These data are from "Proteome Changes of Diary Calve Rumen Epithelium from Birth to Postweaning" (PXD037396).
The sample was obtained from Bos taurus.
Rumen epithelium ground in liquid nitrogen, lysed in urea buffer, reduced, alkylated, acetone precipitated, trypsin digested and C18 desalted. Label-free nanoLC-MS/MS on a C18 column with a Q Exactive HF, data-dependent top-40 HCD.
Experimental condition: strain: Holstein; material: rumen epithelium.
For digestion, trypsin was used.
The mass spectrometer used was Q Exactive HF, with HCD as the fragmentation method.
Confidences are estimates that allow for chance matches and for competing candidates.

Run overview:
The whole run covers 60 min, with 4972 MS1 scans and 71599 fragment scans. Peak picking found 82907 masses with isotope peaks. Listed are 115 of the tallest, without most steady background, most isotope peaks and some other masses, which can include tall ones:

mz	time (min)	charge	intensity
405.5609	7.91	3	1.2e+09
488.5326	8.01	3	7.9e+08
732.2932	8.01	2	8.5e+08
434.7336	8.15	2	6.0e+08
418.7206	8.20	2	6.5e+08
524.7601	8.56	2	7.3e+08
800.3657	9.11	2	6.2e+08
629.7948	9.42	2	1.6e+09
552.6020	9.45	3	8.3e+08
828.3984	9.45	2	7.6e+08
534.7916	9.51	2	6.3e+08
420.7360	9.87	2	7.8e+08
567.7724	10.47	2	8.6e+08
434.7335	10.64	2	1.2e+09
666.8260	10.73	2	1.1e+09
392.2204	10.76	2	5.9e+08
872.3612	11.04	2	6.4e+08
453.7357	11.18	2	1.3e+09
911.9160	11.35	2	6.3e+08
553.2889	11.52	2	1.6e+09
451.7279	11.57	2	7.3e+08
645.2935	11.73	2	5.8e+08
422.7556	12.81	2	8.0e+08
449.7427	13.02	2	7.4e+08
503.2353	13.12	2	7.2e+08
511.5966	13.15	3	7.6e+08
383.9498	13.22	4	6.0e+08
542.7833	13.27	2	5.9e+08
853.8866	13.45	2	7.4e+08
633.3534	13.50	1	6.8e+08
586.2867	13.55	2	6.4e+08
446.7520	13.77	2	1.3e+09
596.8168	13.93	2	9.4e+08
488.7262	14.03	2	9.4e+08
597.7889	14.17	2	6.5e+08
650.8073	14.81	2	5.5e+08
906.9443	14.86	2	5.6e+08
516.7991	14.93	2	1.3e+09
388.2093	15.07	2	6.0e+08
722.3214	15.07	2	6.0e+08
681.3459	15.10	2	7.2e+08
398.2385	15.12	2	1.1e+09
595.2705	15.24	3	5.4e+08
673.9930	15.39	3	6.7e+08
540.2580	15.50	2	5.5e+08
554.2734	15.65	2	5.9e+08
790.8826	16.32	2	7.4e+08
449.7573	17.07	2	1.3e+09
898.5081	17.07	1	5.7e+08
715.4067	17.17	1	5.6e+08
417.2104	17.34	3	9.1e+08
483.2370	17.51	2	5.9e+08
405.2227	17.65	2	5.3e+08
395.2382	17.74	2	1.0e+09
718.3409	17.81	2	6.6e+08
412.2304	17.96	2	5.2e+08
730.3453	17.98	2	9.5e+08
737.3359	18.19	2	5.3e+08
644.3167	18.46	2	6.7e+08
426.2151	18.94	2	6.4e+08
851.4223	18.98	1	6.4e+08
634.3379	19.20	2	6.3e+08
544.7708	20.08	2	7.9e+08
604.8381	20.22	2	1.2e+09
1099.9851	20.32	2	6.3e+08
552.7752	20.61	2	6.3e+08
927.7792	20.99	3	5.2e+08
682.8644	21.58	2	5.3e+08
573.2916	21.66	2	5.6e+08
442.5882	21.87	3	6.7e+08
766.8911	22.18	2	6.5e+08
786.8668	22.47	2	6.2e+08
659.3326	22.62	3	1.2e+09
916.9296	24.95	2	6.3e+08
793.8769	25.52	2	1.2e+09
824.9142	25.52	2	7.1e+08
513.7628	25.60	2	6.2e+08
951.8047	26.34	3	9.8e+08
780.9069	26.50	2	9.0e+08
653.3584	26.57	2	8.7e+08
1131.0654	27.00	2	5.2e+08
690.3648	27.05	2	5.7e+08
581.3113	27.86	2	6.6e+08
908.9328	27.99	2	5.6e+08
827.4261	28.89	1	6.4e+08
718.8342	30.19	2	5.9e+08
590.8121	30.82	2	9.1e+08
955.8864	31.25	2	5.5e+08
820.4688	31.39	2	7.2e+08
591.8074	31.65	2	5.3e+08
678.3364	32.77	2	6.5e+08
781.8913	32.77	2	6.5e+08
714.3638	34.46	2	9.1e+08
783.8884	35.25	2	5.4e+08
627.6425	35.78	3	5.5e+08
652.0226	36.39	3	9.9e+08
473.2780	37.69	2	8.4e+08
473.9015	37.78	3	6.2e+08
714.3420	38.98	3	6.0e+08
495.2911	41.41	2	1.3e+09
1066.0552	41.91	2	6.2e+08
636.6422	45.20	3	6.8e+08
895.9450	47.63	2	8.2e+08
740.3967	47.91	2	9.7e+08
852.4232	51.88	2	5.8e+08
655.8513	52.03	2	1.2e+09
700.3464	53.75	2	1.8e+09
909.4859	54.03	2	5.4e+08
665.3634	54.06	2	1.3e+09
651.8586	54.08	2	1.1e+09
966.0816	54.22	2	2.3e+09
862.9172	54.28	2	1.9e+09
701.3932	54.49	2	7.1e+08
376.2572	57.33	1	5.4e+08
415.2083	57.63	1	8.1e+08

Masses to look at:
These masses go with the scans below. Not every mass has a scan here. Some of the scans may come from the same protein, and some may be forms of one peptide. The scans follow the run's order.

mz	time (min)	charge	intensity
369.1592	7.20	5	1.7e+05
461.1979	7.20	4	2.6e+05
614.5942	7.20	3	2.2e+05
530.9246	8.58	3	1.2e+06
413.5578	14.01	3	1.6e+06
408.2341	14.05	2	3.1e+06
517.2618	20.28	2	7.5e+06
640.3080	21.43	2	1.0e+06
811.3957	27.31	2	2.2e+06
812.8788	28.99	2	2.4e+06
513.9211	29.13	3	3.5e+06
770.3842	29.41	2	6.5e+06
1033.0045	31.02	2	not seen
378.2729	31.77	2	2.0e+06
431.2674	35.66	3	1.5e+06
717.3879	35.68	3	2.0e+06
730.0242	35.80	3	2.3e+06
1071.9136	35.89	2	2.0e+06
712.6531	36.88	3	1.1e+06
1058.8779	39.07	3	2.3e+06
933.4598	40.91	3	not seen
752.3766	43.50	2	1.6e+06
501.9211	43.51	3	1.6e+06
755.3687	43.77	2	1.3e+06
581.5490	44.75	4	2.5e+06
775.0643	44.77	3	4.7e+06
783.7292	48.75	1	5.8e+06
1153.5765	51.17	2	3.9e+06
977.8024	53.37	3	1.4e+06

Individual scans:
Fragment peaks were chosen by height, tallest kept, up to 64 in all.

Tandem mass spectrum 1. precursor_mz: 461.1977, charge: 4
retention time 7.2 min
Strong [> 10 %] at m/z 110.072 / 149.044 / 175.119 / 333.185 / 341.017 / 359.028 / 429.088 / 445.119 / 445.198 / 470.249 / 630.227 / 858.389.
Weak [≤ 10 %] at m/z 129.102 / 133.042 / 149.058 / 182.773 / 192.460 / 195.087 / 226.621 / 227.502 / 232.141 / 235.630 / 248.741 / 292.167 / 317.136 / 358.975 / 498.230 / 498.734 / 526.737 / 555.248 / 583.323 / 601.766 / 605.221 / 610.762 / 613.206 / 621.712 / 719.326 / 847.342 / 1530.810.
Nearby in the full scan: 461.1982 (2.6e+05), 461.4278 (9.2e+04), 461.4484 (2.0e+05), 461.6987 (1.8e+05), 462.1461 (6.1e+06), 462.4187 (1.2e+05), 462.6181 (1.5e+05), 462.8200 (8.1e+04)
Fragment ions:
ion	m/z
y1	175.119
y2	232.141
y3	333.185
y4	470.249
y4²⁺	235.630
y5	583.323
y5²⁺	292.167
y7	858.389
y8²⁺	498.230
y9²⁺	526.737
y10²⁺	555.248
b2	317.136
b3	445.198
b4	605.221
b7	847.342
b10²⁺	630.227
y4-H2O²⁺	226.621
y11-NH3²⁺	610.762
b10-NH3²⁺	621.712
immonium H	110.072
immonium C(cam)	133.042
Peptide call: RC(cam)QC(cam)QGGHC(cam)DLHTGR (confidence 0.99)
Source protein: Laminin subunit alpha-5 (LAMA5, A0A3Q1MA79)

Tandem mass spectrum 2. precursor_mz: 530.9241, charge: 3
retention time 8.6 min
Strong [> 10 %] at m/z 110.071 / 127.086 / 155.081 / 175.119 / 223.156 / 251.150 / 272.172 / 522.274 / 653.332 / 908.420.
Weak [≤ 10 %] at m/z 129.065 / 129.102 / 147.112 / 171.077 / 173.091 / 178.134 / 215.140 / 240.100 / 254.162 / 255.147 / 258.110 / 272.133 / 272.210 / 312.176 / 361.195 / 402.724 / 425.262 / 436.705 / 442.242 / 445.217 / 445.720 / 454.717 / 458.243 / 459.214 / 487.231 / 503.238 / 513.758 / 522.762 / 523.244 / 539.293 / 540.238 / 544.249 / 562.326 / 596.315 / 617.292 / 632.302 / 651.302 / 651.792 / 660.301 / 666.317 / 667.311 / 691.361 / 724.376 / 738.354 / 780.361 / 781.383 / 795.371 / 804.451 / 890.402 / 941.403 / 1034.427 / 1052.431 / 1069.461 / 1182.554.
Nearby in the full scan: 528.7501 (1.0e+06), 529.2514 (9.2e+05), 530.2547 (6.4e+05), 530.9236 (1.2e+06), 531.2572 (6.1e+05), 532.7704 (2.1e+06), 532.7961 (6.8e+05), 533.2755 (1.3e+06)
Fragment ions:
ion	m/z
y1	175.119
y2	272.172
b2	251.150
b6	666.317
b7	780.361
b8²⁺	459.214
b12²⁺	660.301
y2-H2O	254.162
y2-NH3	255.147
y8-NH3	908.420
y8-NH3²⁺	454.717
b3-H2O	361.195
b10-H2O²⁺	544.249
b12-H2O²⁺	651.302
b12-NH3²⁺	651.792
a2	223.156
immonium H	110.071
Peptide call: HLQTGENHTSVDPR (confidence 0.90)
Source protein: Pre-mRNA-processing factor 6 (PRPF6, Q2KJJ0)

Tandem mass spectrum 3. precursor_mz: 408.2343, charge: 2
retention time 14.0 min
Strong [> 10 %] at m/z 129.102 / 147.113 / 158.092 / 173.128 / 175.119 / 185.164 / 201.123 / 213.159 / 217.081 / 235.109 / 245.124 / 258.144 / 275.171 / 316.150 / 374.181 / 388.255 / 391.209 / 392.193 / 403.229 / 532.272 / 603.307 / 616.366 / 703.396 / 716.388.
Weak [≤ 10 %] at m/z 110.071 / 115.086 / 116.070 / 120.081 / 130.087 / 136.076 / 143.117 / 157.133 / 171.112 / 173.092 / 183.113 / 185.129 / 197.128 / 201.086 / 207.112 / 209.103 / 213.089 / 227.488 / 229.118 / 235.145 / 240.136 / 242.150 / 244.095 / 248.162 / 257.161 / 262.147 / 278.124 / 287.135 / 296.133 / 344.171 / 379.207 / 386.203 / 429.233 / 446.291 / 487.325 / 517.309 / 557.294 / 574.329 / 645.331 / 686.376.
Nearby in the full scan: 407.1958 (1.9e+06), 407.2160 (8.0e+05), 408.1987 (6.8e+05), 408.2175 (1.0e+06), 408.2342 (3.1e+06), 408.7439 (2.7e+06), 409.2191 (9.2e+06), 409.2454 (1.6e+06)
Fragment ions:
ion	m/z
y1	175.119
y3	403.229
y4	532.272
y5	603.307
y6	716.388
b2	213.159
y1-NH3	158.092
y2-NH3	287.135
y3-NH3	386.203
a2	185.164
Peptide call: VLAEVER (confidence 0.98)
Source protein: Laminin subunit alpha-5 (LAMA5, A0A3Q1MA79)

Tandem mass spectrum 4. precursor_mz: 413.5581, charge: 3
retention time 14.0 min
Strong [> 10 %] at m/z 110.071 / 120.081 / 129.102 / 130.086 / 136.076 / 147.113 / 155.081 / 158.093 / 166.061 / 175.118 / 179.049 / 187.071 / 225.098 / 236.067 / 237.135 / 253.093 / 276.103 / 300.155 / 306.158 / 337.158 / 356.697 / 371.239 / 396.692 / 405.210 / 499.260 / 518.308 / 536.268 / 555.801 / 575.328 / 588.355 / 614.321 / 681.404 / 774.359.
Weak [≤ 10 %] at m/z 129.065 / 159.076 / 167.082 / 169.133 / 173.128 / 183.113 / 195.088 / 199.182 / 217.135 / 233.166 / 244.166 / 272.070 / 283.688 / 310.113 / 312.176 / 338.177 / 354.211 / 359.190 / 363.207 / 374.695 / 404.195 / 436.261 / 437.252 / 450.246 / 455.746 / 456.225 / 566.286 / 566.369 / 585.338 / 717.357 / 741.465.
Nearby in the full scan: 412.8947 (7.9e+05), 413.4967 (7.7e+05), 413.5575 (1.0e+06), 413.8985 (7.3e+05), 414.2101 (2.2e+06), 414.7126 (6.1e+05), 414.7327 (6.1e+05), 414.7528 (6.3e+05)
Fragment ions:
ion	m/z
y1	175.118
y2	312.176
y7²⁺	455.746
y8²⁺	499.260
y9²⁺	555.801
b2	129.065
y1-NH3	158.093
immonium H	110.071
Peptide call: GALSALREEHR (confidence 0.80)
Probably mixed in: DHGFPVR, 2+, precursor 414.21. Ions: b2 253.093, b3 310.113, y3 371.239, y4 518.308, y5 575.328

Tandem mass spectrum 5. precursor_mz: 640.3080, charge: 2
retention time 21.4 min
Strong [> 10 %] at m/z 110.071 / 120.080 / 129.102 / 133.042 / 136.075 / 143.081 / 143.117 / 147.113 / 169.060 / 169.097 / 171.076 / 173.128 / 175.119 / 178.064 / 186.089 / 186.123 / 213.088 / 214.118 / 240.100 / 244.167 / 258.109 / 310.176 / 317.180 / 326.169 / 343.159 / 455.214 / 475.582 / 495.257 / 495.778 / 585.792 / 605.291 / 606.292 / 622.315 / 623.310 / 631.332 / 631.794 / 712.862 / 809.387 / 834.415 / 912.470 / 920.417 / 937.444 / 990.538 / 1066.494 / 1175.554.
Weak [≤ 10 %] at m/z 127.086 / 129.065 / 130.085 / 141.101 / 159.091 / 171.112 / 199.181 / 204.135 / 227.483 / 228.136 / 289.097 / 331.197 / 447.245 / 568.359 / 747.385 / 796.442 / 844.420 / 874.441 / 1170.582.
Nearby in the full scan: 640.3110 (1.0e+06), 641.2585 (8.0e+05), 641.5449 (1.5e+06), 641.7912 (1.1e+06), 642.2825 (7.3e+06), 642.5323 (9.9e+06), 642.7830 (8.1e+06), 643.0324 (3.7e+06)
Fragment ions:
ion	m/z
y1	147.113
y2	310.176
y4	495.257
y5	623.310
y6	809.387
y7	937.444
y8	1066.494
b2	214.118
b3	343.159
y1-H2O	129.102
y1-NH3	130.085
y5-NH3	606.292
y7-NH3	920.417
a2	186.123
precursor-NH3²⁺	631.794
immonium Y	136.075
immonium W	159.091
Peptide call: NVEQWQGQYK (confidence 0.99)
Source protein: Laminin subunit alpha-5 (LAMA5, A0A3Q1MA79)

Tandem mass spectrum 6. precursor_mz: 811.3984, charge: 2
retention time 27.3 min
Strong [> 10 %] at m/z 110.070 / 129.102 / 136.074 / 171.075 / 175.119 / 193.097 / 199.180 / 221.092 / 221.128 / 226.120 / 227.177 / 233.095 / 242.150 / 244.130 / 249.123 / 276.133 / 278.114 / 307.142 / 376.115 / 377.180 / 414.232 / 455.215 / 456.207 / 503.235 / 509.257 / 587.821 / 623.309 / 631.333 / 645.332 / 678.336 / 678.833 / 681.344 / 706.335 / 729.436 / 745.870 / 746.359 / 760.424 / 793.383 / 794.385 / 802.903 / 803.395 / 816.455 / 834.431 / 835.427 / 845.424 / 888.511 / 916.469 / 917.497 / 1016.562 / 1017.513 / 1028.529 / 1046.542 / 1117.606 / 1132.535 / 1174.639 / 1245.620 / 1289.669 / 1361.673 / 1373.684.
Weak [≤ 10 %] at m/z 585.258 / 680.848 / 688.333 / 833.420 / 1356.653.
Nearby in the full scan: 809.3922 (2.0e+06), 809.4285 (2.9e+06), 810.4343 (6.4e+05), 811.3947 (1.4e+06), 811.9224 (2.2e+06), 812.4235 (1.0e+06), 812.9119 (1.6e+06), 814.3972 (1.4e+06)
Fragment ions:
ion	m/z
y1	175.119
y4	503.235
y5	631.333
y6	746.359
y7	845.424
y8	916.469
y9	1017.513
y9²⁺	509.257
y10	1132.535
y11	1245.620
y11²⁺	623.309
y12	1373.684
b2	249.123
b3	377.180
b6	706.335
y12-NH3	1356.653
y12-H2O²⁺	678.336
y12-NH3²⁺	678.833
b6-H2O	688.333
a2	221.128
internal QL	242.150
internal DK	244.130
internal FQ	276.133
internal AVDK	414.232
Peptide call: TFQLDTAVDKPC(cam)AR (confidence 0.99)
Source protein: Laminin subunit alpha-5 (LAMA5, A0A3Q1MA79)
Probably mixed in: GYLDKETSTALTAPR, 2+, precursor 811.92. Ions: b2 221.092, y8 816.455, y9 917.497, y10 1046.542, y11 1174.639, y12 1289.669

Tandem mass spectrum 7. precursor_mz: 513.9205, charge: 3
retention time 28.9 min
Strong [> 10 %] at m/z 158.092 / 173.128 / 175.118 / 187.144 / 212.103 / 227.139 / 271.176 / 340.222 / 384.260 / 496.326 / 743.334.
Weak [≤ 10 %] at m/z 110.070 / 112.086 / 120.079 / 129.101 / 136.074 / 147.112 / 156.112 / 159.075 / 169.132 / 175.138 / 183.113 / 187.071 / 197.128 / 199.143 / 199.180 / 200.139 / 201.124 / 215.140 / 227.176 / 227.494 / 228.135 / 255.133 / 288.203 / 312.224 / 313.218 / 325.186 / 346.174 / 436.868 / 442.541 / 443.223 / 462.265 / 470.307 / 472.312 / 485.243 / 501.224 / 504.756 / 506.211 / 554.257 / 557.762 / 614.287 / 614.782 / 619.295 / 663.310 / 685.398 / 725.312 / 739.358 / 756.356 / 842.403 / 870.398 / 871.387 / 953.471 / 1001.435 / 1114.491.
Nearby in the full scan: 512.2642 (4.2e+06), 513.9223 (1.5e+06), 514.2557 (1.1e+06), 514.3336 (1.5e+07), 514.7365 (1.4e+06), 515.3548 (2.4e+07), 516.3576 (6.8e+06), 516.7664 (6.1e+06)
Fragment ions:
ion	m/z
y1	175.118
y4	506.211
y5	619.295
y6	756.356
y7	870.398
y8	1001.435
y8²⁺	501.224
y9²⁺	557.762
y10²⁺	614.782
y11²⁺	663.310
y11³⁺	442.541
b2	215.140
y1-NH3	158.092
b2-H2O	197.128
a2	187.144
internal PNL	325.186
immonium H	110.070
immonium R-NH3	112.086
Peptide call: ITPNLMNHLC(cam)GNR (confidence 0.99)
Source protein: Extracellular matrix protein 1 (ECM1, A0ABI0P3X9)

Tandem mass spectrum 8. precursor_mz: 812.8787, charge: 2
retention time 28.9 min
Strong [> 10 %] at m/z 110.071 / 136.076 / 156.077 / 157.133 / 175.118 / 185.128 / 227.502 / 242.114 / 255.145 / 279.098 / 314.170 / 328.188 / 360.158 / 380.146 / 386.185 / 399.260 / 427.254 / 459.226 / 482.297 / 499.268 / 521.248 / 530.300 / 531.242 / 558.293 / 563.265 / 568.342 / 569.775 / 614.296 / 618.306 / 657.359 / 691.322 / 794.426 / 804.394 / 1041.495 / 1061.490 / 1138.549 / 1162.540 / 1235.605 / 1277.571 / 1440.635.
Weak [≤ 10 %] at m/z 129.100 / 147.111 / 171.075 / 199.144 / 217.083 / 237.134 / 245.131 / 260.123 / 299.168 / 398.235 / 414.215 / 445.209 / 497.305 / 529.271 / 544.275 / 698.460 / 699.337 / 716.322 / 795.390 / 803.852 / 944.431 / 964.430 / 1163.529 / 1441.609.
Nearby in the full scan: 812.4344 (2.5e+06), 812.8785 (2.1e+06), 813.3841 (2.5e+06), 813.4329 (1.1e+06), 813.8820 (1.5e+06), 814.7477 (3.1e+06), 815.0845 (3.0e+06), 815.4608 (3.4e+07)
Fragment ions:
ion	m/z
y1	147.111
y5	563.265
y6	691.322
y7	804.394
y8	964.430
y9	1061.490
y9²⁺	531.242
y10	1162.540
y11	1277.571
y12	1440.635
b2	185.128
y1-H2O	129.100
b4-H2O	445.209
a2	157.133
internal YDT	380.146
immonium Y	136.076
Peptide call: AIYDTPC(cam)IQAESEK (confidence 0.99)
Source protein: 26S proteasome non-ATPase regulatory subunit 12 (PSMD12, Q2KJ25)

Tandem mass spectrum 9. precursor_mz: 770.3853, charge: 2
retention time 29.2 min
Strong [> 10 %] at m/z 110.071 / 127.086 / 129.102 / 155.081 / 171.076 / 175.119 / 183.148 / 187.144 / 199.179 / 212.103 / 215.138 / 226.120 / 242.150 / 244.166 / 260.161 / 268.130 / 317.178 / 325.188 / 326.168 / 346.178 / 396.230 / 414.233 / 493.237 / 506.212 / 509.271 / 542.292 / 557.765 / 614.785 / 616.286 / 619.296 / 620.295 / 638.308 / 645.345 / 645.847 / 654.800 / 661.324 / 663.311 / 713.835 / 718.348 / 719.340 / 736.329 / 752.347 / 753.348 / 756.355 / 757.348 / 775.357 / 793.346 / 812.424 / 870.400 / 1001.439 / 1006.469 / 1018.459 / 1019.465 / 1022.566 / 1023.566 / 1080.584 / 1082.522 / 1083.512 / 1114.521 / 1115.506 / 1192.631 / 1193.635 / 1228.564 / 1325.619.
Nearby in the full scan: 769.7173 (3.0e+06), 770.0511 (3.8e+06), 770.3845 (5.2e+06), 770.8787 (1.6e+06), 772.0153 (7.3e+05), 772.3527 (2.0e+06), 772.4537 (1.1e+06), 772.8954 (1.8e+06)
Same neutral mass as scan 7, at another charge and at about the same time. Recurring here: that scan's y4, y5, y6, y7, y8, y9²⁺, y10²⁺ and y11²⁺.
Fragment ions:
ion	m/z
y1	175.119
y3	346.178
y4	506.212
y5	619.296
y6	756.355
y7	870.400
y8	1001.439
y9	1114.521
y9²⁺	557.765
y10	1228.564
y10²⁺	614.785
y11	1325.619
y11²⁺	663.311
y12²⁺	713.835
b2	215.138
y11-NH3²⁺	654.800
a2	187.144
internal PNL	325.188
immonium H	110.071
Peptide call: ITPNLMNHLC(cam)GNR (confidence 0.90)
Source protein: Extracellular matrix protein 1 (ECM1, A0ABI0P3X9)

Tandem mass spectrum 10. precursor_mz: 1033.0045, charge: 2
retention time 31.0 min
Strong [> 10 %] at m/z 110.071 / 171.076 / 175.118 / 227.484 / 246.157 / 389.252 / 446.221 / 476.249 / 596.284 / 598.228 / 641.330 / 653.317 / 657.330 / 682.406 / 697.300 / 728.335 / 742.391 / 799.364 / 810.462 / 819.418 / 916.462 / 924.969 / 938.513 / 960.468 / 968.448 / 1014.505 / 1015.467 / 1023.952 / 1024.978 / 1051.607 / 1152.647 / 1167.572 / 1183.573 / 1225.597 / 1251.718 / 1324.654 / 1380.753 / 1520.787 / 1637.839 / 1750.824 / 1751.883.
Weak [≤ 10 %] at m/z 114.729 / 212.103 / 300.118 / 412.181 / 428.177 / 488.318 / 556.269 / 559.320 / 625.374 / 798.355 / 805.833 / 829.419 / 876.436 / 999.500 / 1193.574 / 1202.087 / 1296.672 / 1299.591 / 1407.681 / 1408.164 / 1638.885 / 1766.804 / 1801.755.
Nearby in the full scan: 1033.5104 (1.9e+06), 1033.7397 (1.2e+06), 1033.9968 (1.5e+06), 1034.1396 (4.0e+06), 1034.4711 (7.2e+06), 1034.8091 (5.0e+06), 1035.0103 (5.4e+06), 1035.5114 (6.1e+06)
Fragment ions:
ion	m/z
y1	175.118
y3	389.252
y4	488.318
y5	625.374
y6	682.406
y7	810.462
y8	938.513
y9	1051.607
y10	1152.647
y11	1251.718
y12	1380.753
y14	1637.839
y14²⁺	819.418
y16	1751.883
y16²⁺	876.436
y17²⁺	924.969
b5	428.177
y17-NH3²⁺	916.462
internal PGG	212.103
internal PGGPC(cam)E	598.228
immonium H	110.071
Peptide call: ESPGGPC(cam)EVTLQQGHVTLR (confidence 0.99)
Source protein: Laminin subunit alpha-5 (LAMA5, A0A3Q1MA79)

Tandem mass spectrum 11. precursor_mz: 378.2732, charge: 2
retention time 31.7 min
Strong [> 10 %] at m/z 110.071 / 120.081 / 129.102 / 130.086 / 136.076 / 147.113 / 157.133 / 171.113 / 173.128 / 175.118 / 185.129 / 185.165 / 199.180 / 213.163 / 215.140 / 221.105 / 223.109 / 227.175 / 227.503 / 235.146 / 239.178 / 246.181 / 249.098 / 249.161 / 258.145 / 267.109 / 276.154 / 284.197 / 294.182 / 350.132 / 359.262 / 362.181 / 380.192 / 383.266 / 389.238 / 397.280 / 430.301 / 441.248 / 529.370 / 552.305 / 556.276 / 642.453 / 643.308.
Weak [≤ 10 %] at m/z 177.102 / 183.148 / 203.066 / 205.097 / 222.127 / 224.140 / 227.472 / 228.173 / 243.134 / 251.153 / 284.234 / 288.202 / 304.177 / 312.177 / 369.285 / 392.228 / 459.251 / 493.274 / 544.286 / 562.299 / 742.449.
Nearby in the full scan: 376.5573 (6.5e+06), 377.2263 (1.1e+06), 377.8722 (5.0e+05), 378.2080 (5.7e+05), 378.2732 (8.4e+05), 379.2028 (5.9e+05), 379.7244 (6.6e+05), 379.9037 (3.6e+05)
Fragment ions:
ion	m/z
y1	147.113
y2	246.181
y3	359.262
y4	430.301
y5	529.370
y6	642.453
b2	227.175
b4	397.280
y1-H2O	129.102
y1-NH3	130.086
a2	199.180
a4	369.285
internal LVA	284.197
internal VAIV	383.266
Peptide call: ILVAIVK (confidence 0.98)
Source protein: 26S proteasome non-ATPase regulatory subunit 12 (PSMD12, Q2KJ25)

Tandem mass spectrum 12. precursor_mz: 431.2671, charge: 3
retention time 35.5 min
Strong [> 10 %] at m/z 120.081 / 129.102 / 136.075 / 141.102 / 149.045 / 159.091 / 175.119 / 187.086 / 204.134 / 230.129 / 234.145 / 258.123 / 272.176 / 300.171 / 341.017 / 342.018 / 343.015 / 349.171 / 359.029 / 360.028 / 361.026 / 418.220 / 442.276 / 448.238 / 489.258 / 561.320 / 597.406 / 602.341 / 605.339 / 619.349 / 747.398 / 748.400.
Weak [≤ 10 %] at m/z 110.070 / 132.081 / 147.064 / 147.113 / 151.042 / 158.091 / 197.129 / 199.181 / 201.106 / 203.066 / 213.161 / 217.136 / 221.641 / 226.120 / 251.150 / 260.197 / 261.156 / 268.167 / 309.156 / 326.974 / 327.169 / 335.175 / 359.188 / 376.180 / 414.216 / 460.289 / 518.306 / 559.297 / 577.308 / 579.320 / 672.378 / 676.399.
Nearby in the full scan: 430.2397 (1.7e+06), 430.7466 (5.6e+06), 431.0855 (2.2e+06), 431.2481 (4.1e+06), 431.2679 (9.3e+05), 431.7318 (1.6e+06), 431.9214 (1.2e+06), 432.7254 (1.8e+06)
Fragment ions:
ion	m/z
y1	175.119
y5	597.406
y8²⁺	460.289
y1-NH3	158.091
a2	217.136
immonium F	120.081
Peptide call: FPKPPQPVLLR (confidence 0.90)
Source protein: Laminin subunit alpha-5 (LAMA5, A0A3Q1MA79)

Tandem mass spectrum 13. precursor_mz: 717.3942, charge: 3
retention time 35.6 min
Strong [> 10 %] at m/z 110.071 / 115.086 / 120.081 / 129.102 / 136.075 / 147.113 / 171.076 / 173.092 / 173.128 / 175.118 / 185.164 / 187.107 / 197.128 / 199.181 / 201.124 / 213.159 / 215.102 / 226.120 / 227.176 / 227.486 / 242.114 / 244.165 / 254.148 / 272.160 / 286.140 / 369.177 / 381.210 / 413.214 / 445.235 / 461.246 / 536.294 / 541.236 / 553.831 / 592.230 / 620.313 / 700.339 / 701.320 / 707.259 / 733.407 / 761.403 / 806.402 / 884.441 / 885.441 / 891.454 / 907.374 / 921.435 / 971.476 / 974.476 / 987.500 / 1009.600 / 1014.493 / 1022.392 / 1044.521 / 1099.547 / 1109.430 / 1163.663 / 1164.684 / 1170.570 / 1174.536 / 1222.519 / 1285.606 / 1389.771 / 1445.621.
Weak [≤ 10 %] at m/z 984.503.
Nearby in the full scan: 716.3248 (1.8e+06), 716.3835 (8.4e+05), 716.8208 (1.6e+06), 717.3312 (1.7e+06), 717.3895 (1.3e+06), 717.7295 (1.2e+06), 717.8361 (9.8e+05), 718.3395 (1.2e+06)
Fragment ions:
ion	m/z
y1	147.113
y2	244.165
y5	445.235
y10	1009.600
y11²⁺	553.831
y14	1389.771
b5	536.294
b7	761.403
b9	987.500
b10	1044.521
y1-H2O	129.102
a7	733.407
Peptide call: GPRPQPQPEGPPQLLLGGSPK (confidence 0.90)
Source protein: Laminin subunit alpha-5 (LAMA5, A0A3Q1MA79)
Probably mixed in: DVATVAFC(cam)DAQSTQEIHEK, 3+, precursor 717.00. Ions: b2 215.102, b3 286.140, y3 413.214, y7 884.441, y8 971.476, y10 1170.570, y11 1285.606, y12 1445.621

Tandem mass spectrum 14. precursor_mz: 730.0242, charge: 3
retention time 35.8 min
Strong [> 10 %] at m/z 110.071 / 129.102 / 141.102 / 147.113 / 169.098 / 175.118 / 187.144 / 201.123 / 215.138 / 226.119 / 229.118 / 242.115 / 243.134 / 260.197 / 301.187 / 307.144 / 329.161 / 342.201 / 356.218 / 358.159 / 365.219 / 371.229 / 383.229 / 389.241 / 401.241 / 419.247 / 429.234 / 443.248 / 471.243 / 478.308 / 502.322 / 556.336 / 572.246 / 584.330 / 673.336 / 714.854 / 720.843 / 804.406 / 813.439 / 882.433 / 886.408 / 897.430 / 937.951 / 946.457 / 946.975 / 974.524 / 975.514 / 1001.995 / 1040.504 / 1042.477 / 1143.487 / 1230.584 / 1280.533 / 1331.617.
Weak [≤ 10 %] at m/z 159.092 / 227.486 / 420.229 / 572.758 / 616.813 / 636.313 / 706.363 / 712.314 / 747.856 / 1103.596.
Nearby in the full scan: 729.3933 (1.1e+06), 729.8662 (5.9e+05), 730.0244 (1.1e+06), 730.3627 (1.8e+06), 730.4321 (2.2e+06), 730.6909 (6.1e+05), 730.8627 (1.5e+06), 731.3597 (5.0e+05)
Fragment ions:
ion	m/z
y1	175.118
y5	636.313
y7	886.408
y9	1143.487
y9²⁺	572.246
y10	1280.533
y12²⁺	747.856
y15²⁺	882.433
y16²⁺	946.457
b2	169.098
y16-NH3²⁺	937.951
a2	141.102
internal GVLT	371.229
immonium H	110.071
Peptide call: APQQGVLTLHPC(cam)SYSTLC(cam)R (confidence 0.99)
Source protein: Laminin subunit alpha-5 (LAMA5, A0A3Q1MA79)

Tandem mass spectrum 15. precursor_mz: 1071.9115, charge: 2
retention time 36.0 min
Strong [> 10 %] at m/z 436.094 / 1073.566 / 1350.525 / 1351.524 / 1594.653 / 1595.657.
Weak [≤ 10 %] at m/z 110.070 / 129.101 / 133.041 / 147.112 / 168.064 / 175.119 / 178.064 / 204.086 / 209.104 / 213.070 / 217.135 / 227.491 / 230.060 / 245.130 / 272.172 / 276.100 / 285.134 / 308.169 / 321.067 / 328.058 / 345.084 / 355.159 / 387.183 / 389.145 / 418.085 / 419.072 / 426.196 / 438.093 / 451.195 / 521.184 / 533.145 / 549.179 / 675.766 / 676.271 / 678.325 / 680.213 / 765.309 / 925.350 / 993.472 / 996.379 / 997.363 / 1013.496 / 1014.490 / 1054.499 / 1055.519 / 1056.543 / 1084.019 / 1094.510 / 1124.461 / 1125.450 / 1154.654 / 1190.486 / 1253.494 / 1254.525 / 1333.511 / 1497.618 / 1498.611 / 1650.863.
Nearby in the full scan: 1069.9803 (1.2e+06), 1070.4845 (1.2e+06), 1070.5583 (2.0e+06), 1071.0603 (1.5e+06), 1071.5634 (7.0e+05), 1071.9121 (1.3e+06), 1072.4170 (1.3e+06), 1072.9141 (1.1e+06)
Fragment ions:
ion	m/z
y1	147.112
y6	765.309
y7	925.350
y8	996.379
y10	1253.494
y11	1350.525
y11²⁺	675.766
y12	1497.618
y13	1594.653
b2	321.067
b3	436.094
b4	549.179
y1-H2O	129.101
y3-H2O	387.183
y11-NH3	1333.511
b3-H2O	418.085
a1	133.041
a4	521.184
internal PEQ	355.159
internal PEQA	426.196
y11²⁺ 13C	676.271
y11 13C	1351.524
y12 13C	1498.611
y13 13C	1595.657
Peptide call: C(cam)C(cam)DLPFPEQAC(cam)C(cam)AEEEK (confidence 0.99)
Source protein: Extracellular matrix protein 1 (ECM1, A0ABI0P3X9)

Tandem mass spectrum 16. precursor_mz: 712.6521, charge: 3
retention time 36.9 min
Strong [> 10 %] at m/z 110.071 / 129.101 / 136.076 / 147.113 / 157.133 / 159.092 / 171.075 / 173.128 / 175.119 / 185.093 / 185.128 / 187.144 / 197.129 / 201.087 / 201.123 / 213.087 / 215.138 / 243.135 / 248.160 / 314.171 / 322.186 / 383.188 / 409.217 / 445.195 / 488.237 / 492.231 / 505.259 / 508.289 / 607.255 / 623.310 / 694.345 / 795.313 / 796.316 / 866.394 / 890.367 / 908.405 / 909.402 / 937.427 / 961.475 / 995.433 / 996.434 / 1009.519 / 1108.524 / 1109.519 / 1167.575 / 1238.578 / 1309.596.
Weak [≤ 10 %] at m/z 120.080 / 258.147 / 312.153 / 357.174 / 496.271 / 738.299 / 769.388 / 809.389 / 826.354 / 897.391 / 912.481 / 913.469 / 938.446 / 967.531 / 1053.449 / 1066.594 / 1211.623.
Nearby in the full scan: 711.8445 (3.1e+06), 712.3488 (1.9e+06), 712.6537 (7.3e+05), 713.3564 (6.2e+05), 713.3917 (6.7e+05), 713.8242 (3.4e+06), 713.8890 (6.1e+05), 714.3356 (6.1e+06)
Fragment ions:
ion	m/z
y1	175.119
y3	409.217
y4	508.289
y5	623.310
y5²⁺	312.153
y6	694.345
y7	809.389
y8	866.394
y9	937.427
y17-NH3²⁺	995.433
b7-NH3	890.367
b7-H2O²⁺	445.195
immonium H	110.071
immonium F	120.080
immonium Y	136.076
Peptide call: QSYLYHDYQAGDADVFSR via the M+1 peak (confidence 0.80); Q(deam)SYLYHDYQAGDADVFSR (confidence 0.10)
Source protein: Deoxyribonuclease (DNASE1L3, F1MGQ1)

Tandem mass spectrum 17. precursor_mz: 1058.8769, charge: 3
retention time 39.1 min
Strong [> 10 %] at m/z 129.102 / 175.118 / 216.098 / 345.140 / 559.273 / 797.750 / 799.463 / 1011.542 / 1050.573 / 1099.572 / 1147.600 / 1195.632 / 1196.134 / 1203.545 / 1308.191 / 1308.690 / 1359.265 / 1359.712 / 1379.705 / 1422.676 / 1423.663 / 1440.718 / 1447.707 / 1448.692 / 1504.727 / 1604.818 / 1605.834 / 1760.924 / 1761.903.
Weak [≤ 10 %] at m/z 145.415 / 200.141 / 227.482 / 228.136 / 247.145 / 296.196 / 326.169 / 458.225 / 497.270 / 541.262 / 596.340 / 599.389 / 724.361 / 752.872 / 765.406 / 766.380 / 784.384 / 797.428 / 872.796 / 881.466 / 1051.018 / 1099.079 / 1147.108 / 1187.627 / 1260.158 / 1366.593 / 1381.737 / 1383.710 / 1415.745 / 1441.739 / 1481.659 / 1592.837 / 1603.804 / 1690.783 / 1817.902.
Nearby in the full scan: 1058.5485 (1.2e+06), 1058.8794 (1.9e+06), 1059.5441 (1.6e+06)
Fragment ions:
ion	m/z
y1	175.118
y5	599.389
y7	799.463
y9	1011.542
y21²⁺	1099.079
y22²⁺	1147.600
y23²⁺	1196.134
y25²⁺	1260.158
y26²⁺	1308.690
y28²⁺	1415.745
b2	216.098
b3	345.140
b4	458.225
b5	559.273
b8	784.384
y9-H2O²⁺	497.270
y23-NH3²⁺	1187.627
b5-H2O	541.262
b8-H2O	766.380
y21²⁺ 13C	1099.572
Peptide call: SQELTPGAPPPGPQ(deam)PRPPTAADPDAEPTLLR (confidence 0.70)
Source protein: Laminin subunit alpha-5 (LAMA5, A0A3Q1MA79), if the peptide is right

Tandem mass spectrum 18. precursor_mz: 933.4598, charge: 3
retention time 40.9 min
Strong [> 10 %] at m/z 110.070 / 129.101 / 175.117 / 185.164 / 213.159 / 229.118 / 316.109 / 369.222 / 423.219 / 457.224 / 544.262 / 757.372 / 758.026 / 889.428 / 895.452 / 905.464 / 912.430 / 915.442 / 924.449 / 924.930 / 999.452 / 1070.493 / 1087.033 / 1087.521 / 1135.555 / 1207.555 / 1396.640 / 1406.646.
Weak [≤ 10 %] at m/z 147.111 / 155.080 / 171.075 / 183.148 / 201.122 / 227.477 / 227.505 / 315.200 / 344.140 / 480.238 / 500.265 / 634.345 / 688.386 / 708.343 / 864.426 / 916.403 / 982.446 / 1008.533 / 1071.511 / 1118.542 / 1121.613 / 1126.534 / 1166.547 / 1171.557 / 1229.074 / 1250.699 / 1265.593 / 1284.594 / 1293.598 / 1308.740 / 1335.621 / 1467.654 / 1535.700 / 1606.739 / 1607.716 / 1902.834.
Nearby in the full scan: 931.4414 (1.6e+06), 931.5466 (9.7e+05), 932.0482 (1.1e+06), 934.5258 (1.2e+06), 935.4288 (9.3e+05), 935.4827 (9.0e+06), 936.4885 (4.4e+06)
Fragment ions:
ion	m/z
y1	175.117
y3	369.222
y8	912.430
y9	999.452
y10	1070.493
y11	1207.555
y12	1335.621
y13	1406.646
y14	1535.700
y15	1606.739
y17²⁺	924.449
y20²⁺	1087.033
y21²⁺	1135.555
b2	213.159
b4	457.224
b16²⁺	864.426
y9-NH3	982.446
y17-H2O²⁺	915.442
y21-H2O²⁺	1126.534
y24-NH3²⁺	1284.594
a2	185.164
internal VE-CO	201.122
internal VE	229.118
internal EDA	316.109
internal PPID	423.219
immonium H	110.070
Peptide call: IVEDAPPIDLQAEAQHASGEVEEPPR via the M+1 peak (confidence 0.75); IVEDAPPIDLQ(deam)AEAQHASGEVEEPPR (confidence 0.10)
Source protein: DNA-directed RNA polymerase II subunit RPB2 (POLR2B, A5PJW8)

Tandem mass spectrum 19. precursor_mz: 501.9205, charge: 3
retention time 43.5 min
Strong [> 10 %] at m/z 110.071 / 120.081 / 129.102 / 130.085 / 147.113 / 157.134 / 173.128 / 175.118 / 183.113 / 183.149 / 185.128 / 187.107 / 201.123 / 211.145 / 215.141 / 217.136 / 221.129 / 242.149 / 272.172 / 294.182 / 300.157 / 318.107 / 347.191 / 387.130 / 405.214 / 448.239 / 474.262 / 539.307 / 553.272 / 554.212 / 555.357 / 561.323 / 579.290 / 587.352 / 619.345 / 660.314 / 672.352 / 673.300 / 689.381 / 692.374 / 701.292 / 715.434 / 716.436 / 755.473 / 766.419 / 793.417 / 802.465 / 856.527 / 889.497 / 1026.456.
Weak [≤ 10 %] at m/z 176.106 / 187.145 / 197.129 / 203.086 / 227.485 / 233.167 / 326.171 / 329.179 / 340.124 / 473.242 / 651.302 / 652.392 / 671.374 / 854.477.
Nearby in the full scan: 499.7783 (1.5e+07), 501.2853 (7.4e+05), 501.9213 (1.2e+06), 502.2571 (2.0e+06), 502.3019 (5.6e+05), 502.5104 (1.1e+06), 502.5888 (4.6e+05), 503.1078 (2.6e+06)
Fragment ions:
ion	m/z
y1	147.113
y2	294.182
y5	619.345
y6	766.419
y9²⁺	553.272
y11²⁺	660.314
b2	185.128
b3	300.157
y1-H2O	129.102
y1-NH3	130.085
y3-H2O	405.214
y11-H2O²⁺	651.302
a2	157.134
internal PVE	326.171
internal SDH	340.124
internal FPVE	473.242
immonium H	110.071
immonium F	120.081
Peptide call: ALDVSDHFPVEFK (confidence 0.99)
Source protein: Deoxyribonuclease (DNASE1L3, F1MGQ1)

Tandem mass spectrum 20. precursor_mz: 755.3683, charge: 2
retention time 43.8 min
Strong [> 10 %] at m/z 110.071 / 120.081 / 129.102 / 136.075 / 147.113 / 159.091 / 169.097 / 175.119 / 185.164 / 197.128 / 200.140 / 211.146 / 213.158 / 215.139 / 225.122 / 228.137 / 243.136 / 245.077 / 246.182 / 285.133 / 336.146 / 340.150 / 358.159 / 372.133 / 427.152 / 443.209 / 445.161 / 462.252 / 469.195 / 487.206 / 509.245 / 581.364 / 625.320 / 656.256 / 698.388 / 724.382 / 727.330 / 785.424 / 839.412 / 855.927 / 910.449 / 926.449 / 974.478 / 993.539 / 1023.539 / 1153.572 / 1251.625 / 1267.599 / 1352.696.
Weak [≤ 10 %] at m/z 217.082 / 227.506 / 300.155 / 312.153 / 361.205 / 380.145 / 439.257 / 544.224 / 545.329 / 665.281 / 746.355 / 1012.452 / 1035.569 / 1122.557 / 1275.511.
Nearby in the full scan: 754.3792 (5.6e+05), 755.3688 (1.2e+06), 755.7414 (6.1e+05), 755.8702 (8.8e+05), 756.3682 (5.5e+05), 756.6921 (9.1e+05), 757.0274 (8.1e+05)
Fragment ions:
ion	m/z
y1	147.113
y2	246.182
y3	361.205
y4	462.252
y5	625.320
y6	724.382
y7	839.412
y8	910.449
y9	1023.539
y11	1267.599
b2	243.136
b3	358.159
b4	487.206
y1-H2O	129.102
b2-H2O	225.122
b3-H2O	340.150
b4-H2O	469.195
a2	215.139
precursor-H2O²⁺	746.355
internal TD	217.082
internal DE	245.077
internal LAD	300.155
internal YTD	380.145
immonium Y	136.075
Peptide call: EIDELADVYTDVK (confidence 0.99)
Source protein: Deoxyribonuclease (DNASE1L3, F1MGQ1)

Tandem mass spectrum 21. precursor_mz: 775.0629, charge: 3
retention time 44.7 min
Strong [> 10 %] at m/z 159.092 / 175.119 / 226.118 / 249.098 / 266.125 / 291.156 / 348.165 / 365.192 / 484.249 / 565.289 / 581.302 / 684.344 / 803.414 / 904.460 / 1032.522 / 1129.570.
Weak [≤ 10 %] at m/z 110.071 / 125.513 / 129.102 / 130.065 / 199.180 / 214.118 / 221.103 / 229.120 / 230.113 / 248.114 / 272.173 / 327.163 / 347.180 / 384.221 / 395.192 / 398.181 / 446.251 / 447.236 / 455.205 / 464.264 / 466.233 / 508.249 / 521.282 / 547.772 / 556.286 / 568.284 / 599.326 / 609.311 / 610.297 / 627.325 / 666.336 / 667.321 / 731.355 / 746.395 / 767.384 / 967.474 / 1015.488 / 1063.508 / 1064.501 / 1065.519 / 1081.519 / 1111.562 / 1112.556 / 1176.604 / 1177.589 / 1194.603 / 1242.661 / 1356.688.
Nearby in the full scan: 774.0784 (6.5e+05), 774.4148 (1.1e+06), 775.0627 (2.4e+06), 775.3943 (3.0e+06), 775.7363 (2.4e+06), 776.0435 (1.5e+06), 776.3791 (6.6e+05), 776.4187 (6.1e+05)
Fragment ions:
ion	m/z
y1	175.119
y5	599.326
y6	746.395
y7	803.414
y8	904.460
y9	1032.522
y10	1129.570
y10²⁺	565.289
y11	1242.661
y12	1356.688
b2	266.125
b3	365.192
b4	464.264
b5	627.325
b6	684.344
b8	967.474
b8²⁺	484.249
b9	1081.519
b10	1194.603
y5-H2O²⁺	291.156
y9-NH3	1015.488
y9-NH3²⁺	508.249
y10-H2O	1111.562
y10-NH3	1112.556
y10-H2O²⁺	556.286
b2-H2O	248.114
b2-NH3	249.098
b3-H2O	347.180
b3-NH3	348.165
b4-H2O	446.251
b4-NH3	447.236
b5-H2O	609.311
b5-NH3	610.297
b6-H2O	666.336
b6-NH3	667.321
b9-H2O	1063.508
b9-NH3	1064.501
b10-H2O	1176.604
b10-NH3	1177.589
internal PQ	226.118
internal QT	230.113
internal PQT	327.163
internal PWN	398.181
internal GPWN	455.205
immonium H	110.071
immonium W	159.092
Peptide call: QHVVYGPWNLPQTGFSHLSR (confidence 0.99)
Source protein: Extracellular matrix protein 1 (ECM1, A0ABI0P3X9)

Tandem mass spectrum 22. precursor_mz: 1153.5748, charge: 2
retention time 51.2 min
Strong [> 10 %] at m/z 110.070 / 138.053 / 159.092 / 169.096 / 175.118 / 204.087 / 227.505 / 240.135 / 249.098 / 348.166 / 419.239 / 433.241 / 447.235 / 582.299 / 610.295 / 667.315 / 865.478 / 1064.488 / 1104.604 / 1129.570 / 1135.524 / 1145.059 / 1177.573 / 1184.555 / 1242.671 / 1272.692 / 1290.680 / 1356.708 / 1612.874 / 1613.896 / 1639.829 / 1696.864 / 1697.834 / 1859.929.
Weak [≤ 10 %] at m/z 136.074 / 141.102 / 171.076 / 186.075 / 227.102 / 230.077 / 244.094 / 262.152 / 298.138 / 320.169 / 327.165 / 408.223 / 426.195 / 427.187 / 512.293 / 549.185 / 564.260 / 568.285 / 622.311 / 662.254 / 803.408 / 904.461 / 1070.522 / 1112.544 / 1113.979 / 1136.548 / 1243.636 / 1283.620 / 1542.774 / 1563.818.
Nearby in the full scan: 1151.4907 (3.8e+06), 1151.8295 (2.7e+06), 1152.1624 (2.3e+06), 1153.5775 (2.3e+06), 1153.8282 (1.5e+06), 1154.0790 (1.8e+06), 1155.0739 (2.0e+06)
Relative to scan 21, this peptide measures about 17.03 Da lighter. Shared peaks include scan 21's y1, y7, y8, y10, y11 and y12. Moved by the same mass: that scan's b2 to 249.098, b3 to 348.166, b4 to 447.235, b5 to 610.295, b6 to 667.315.
Fragment ions:
ion	m/z
y1	175.118
y2	262.152
y4	512.293
y7	803.408
y8	904.461
y10	1129.570
y11	1242.671
y12	1356.708
y13	1542.774
y14	1639.829
y15	1696.864
y16	1859.929
b2	249.098
b3	348.166
b4	447.235
b5	610.295
b6	667.315
b9	1064.488
b10	1177.573
y5-NH3	582.299
y10-NH3	1112.544
a3	320.169
a4	419.239
precursor-NH3²⁺	1145.059
internal PQT	327.165
immonium H	110.070
immonium Y	136.074
immonium W	159.092
Peptide call: (pyro)-QHVVYGPWNLPQTGFSHLSR (confidence 0.99)
Source protein: Extracellular matrix protein 1 (ECM1, A0ABI0P3X9)

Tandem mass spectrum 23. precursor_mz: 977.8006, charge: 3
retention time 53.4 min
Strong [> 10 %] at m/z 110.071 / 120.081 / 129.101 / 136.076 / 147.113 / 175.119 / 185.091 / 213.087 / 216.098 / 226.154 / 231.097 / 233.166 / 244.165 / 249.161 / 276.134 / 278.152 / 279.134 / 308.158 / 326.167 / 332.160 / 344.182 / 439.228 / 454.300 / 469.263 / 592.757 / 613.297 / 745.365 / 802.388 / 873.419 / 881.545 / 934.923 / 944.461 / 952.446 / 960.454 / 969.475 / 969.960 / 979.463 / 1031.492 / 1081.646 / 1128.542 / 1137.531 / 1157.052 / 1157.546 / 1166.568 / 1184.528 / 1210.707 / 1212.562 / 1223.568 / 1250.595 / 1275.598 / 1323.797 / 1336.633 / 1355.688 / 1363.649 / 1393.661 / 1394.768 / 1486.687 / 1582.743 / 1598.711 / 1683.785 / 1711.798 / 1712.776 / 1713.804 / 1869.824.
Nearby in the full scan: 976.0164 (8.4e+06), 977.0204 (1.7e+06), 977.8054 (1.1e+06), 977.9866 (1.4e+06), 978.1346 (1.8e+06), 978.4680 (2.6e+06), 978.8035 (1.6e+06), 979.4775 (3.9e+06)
Fragment ions:
ion	m/z
y1	175.119
y6	745.365
y7	802.388
y8	873.419
y9	944.461
y10	1031.492
y11	1128.542
y12	1275.598
y24²⁺	1336.633
internal FPS	332.160
immonium H	110.071
immonium F	120.081
immonium Y	136.076
Peptide call: SGDNC(cam)LLYTHLPLDGFPSAAGPEALC(cam)R (confidence 0.90)
Source protein: Laminin subunit alpha-5 (LAMA5, A0A3Q1MA79)

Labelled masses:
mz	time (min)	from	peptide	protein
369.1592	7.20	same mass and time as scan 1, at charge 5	RC(cam)QC(cam)QGGHC(cam)DLHTGR	LAMA5
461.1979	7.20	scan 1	RC(cam)QC(cam)QGGHC(cam)DLHTGR	LAMA5
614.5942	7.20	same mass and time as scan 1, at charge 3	RC(cam)QC(cam)QGGHC(cam)DLHTGR	LAMA5
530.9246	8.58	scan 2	HLQTGENHTSVDPR	PRPF6
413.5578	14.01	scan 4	GALSALREEHR (uncertain)	-
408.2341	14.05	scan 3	VLAEVER	LAMA5
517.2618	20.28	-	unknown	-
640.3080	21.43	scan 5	NVEQWQGQYK	LAMA5
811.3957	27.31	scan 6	TFQLDTAVDKPC(cam)AR	LAMA5
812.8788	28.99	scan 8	AIYDTPC(cam)IQAESEK	PSMD12
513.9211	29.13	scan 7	ITPNLMNHLC(cam)GNR	ECM1
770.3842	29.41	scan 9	ITPNLMNHLC(cam)GNR	ECM1
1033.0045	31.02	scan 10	ESPGGPC(cam)EVTLQQGHVTLR	LAMA5
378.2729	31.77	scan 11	ILVAIVK	PSMD12
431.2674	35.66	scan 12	FPKPPQPVLLR	LAMA5
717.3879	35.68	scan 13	GPRPQPQPEGPPQLLLGGSPK	LAMA5
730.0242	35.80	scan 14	APQQGVLTLHPC(cam)SYSTLC(cam)R	LAMA5
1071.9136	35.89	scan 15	C(cam)C(cam)DLPFPEQAC(cam)C(cam)AEEEK	ECM1
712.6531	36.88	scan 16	QSYLYHDYQAGDADVFSR via the M+1 peak (uncertain)	DNASE1L3
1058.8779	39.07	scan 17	SQELTPGAPPPGPQ(deam)PRPPTAADPDAEPTLLR (uncertain)	LAMA5, if the peptide is right
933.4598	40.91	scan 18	IVEDAPPIDLQAEAQHASGEVEEPPR via the M+1 peak (uncertain)	POLR2B
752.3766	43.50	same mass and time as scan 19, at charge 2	ALDVSDHFPVEFK	DNASE1L3
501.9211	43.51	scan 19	ALDVSDHFPVEFK	DNASE1L3
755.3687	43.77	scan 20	EIDELADVYTDVK	DNASE1L3
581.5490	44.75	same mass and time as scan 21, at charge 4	QHVVYGPWNLPQTGFSHLSR	ECM1
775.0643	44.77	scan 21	QHVVYGPWNLPQTGFSHLSR	ECM1
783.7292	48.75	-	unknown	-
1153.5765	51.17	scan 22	(pyro)-QHVVYGPWNLPQTGFSHLSR	ECM1
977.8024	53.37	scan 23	SGDNC(cam)LLYTHLPLDGFPSAAGPEALC(cam)R	LAMA5

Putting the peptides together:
- Scans 1, 3, 5, 6, 10, 12, 13, 14 and 23: 9 peptides of Laminin subunit alpha-5 (LAMA5, A0A3Q1MA79). These scans cover residues 1035-1061, 1129-1147, 1220-1230, 2107-2121, 2306-2312, 2647-2656, 2909-2922, 3159-3177 and 3222-3242 of its 3686 residues. Scan 17 may belong here too.
- Scans 7, 9, 15, 21 and 22: 3 peptides of Extracellular matrix protein 1 (ECM1, A0ABI0P3X9). These scans cover residues 220-239, 451-463 and 483-499 of its 574 residues.
- Scans 8 and 11: 2 peptides of 26S proteasome non-ATPase regulatory subunit 12 (PSMD12, Q2KJ25). These scans cover residues 66-72 and 249-262 of its 456 residues.
- Scans 16, 19 and 20: 3 peptides of Deoxyribonuclease (DNASE1L3, F1MGQ1). These scans cover residues 115-132, 164-176 and 268-280 of its 305 residues.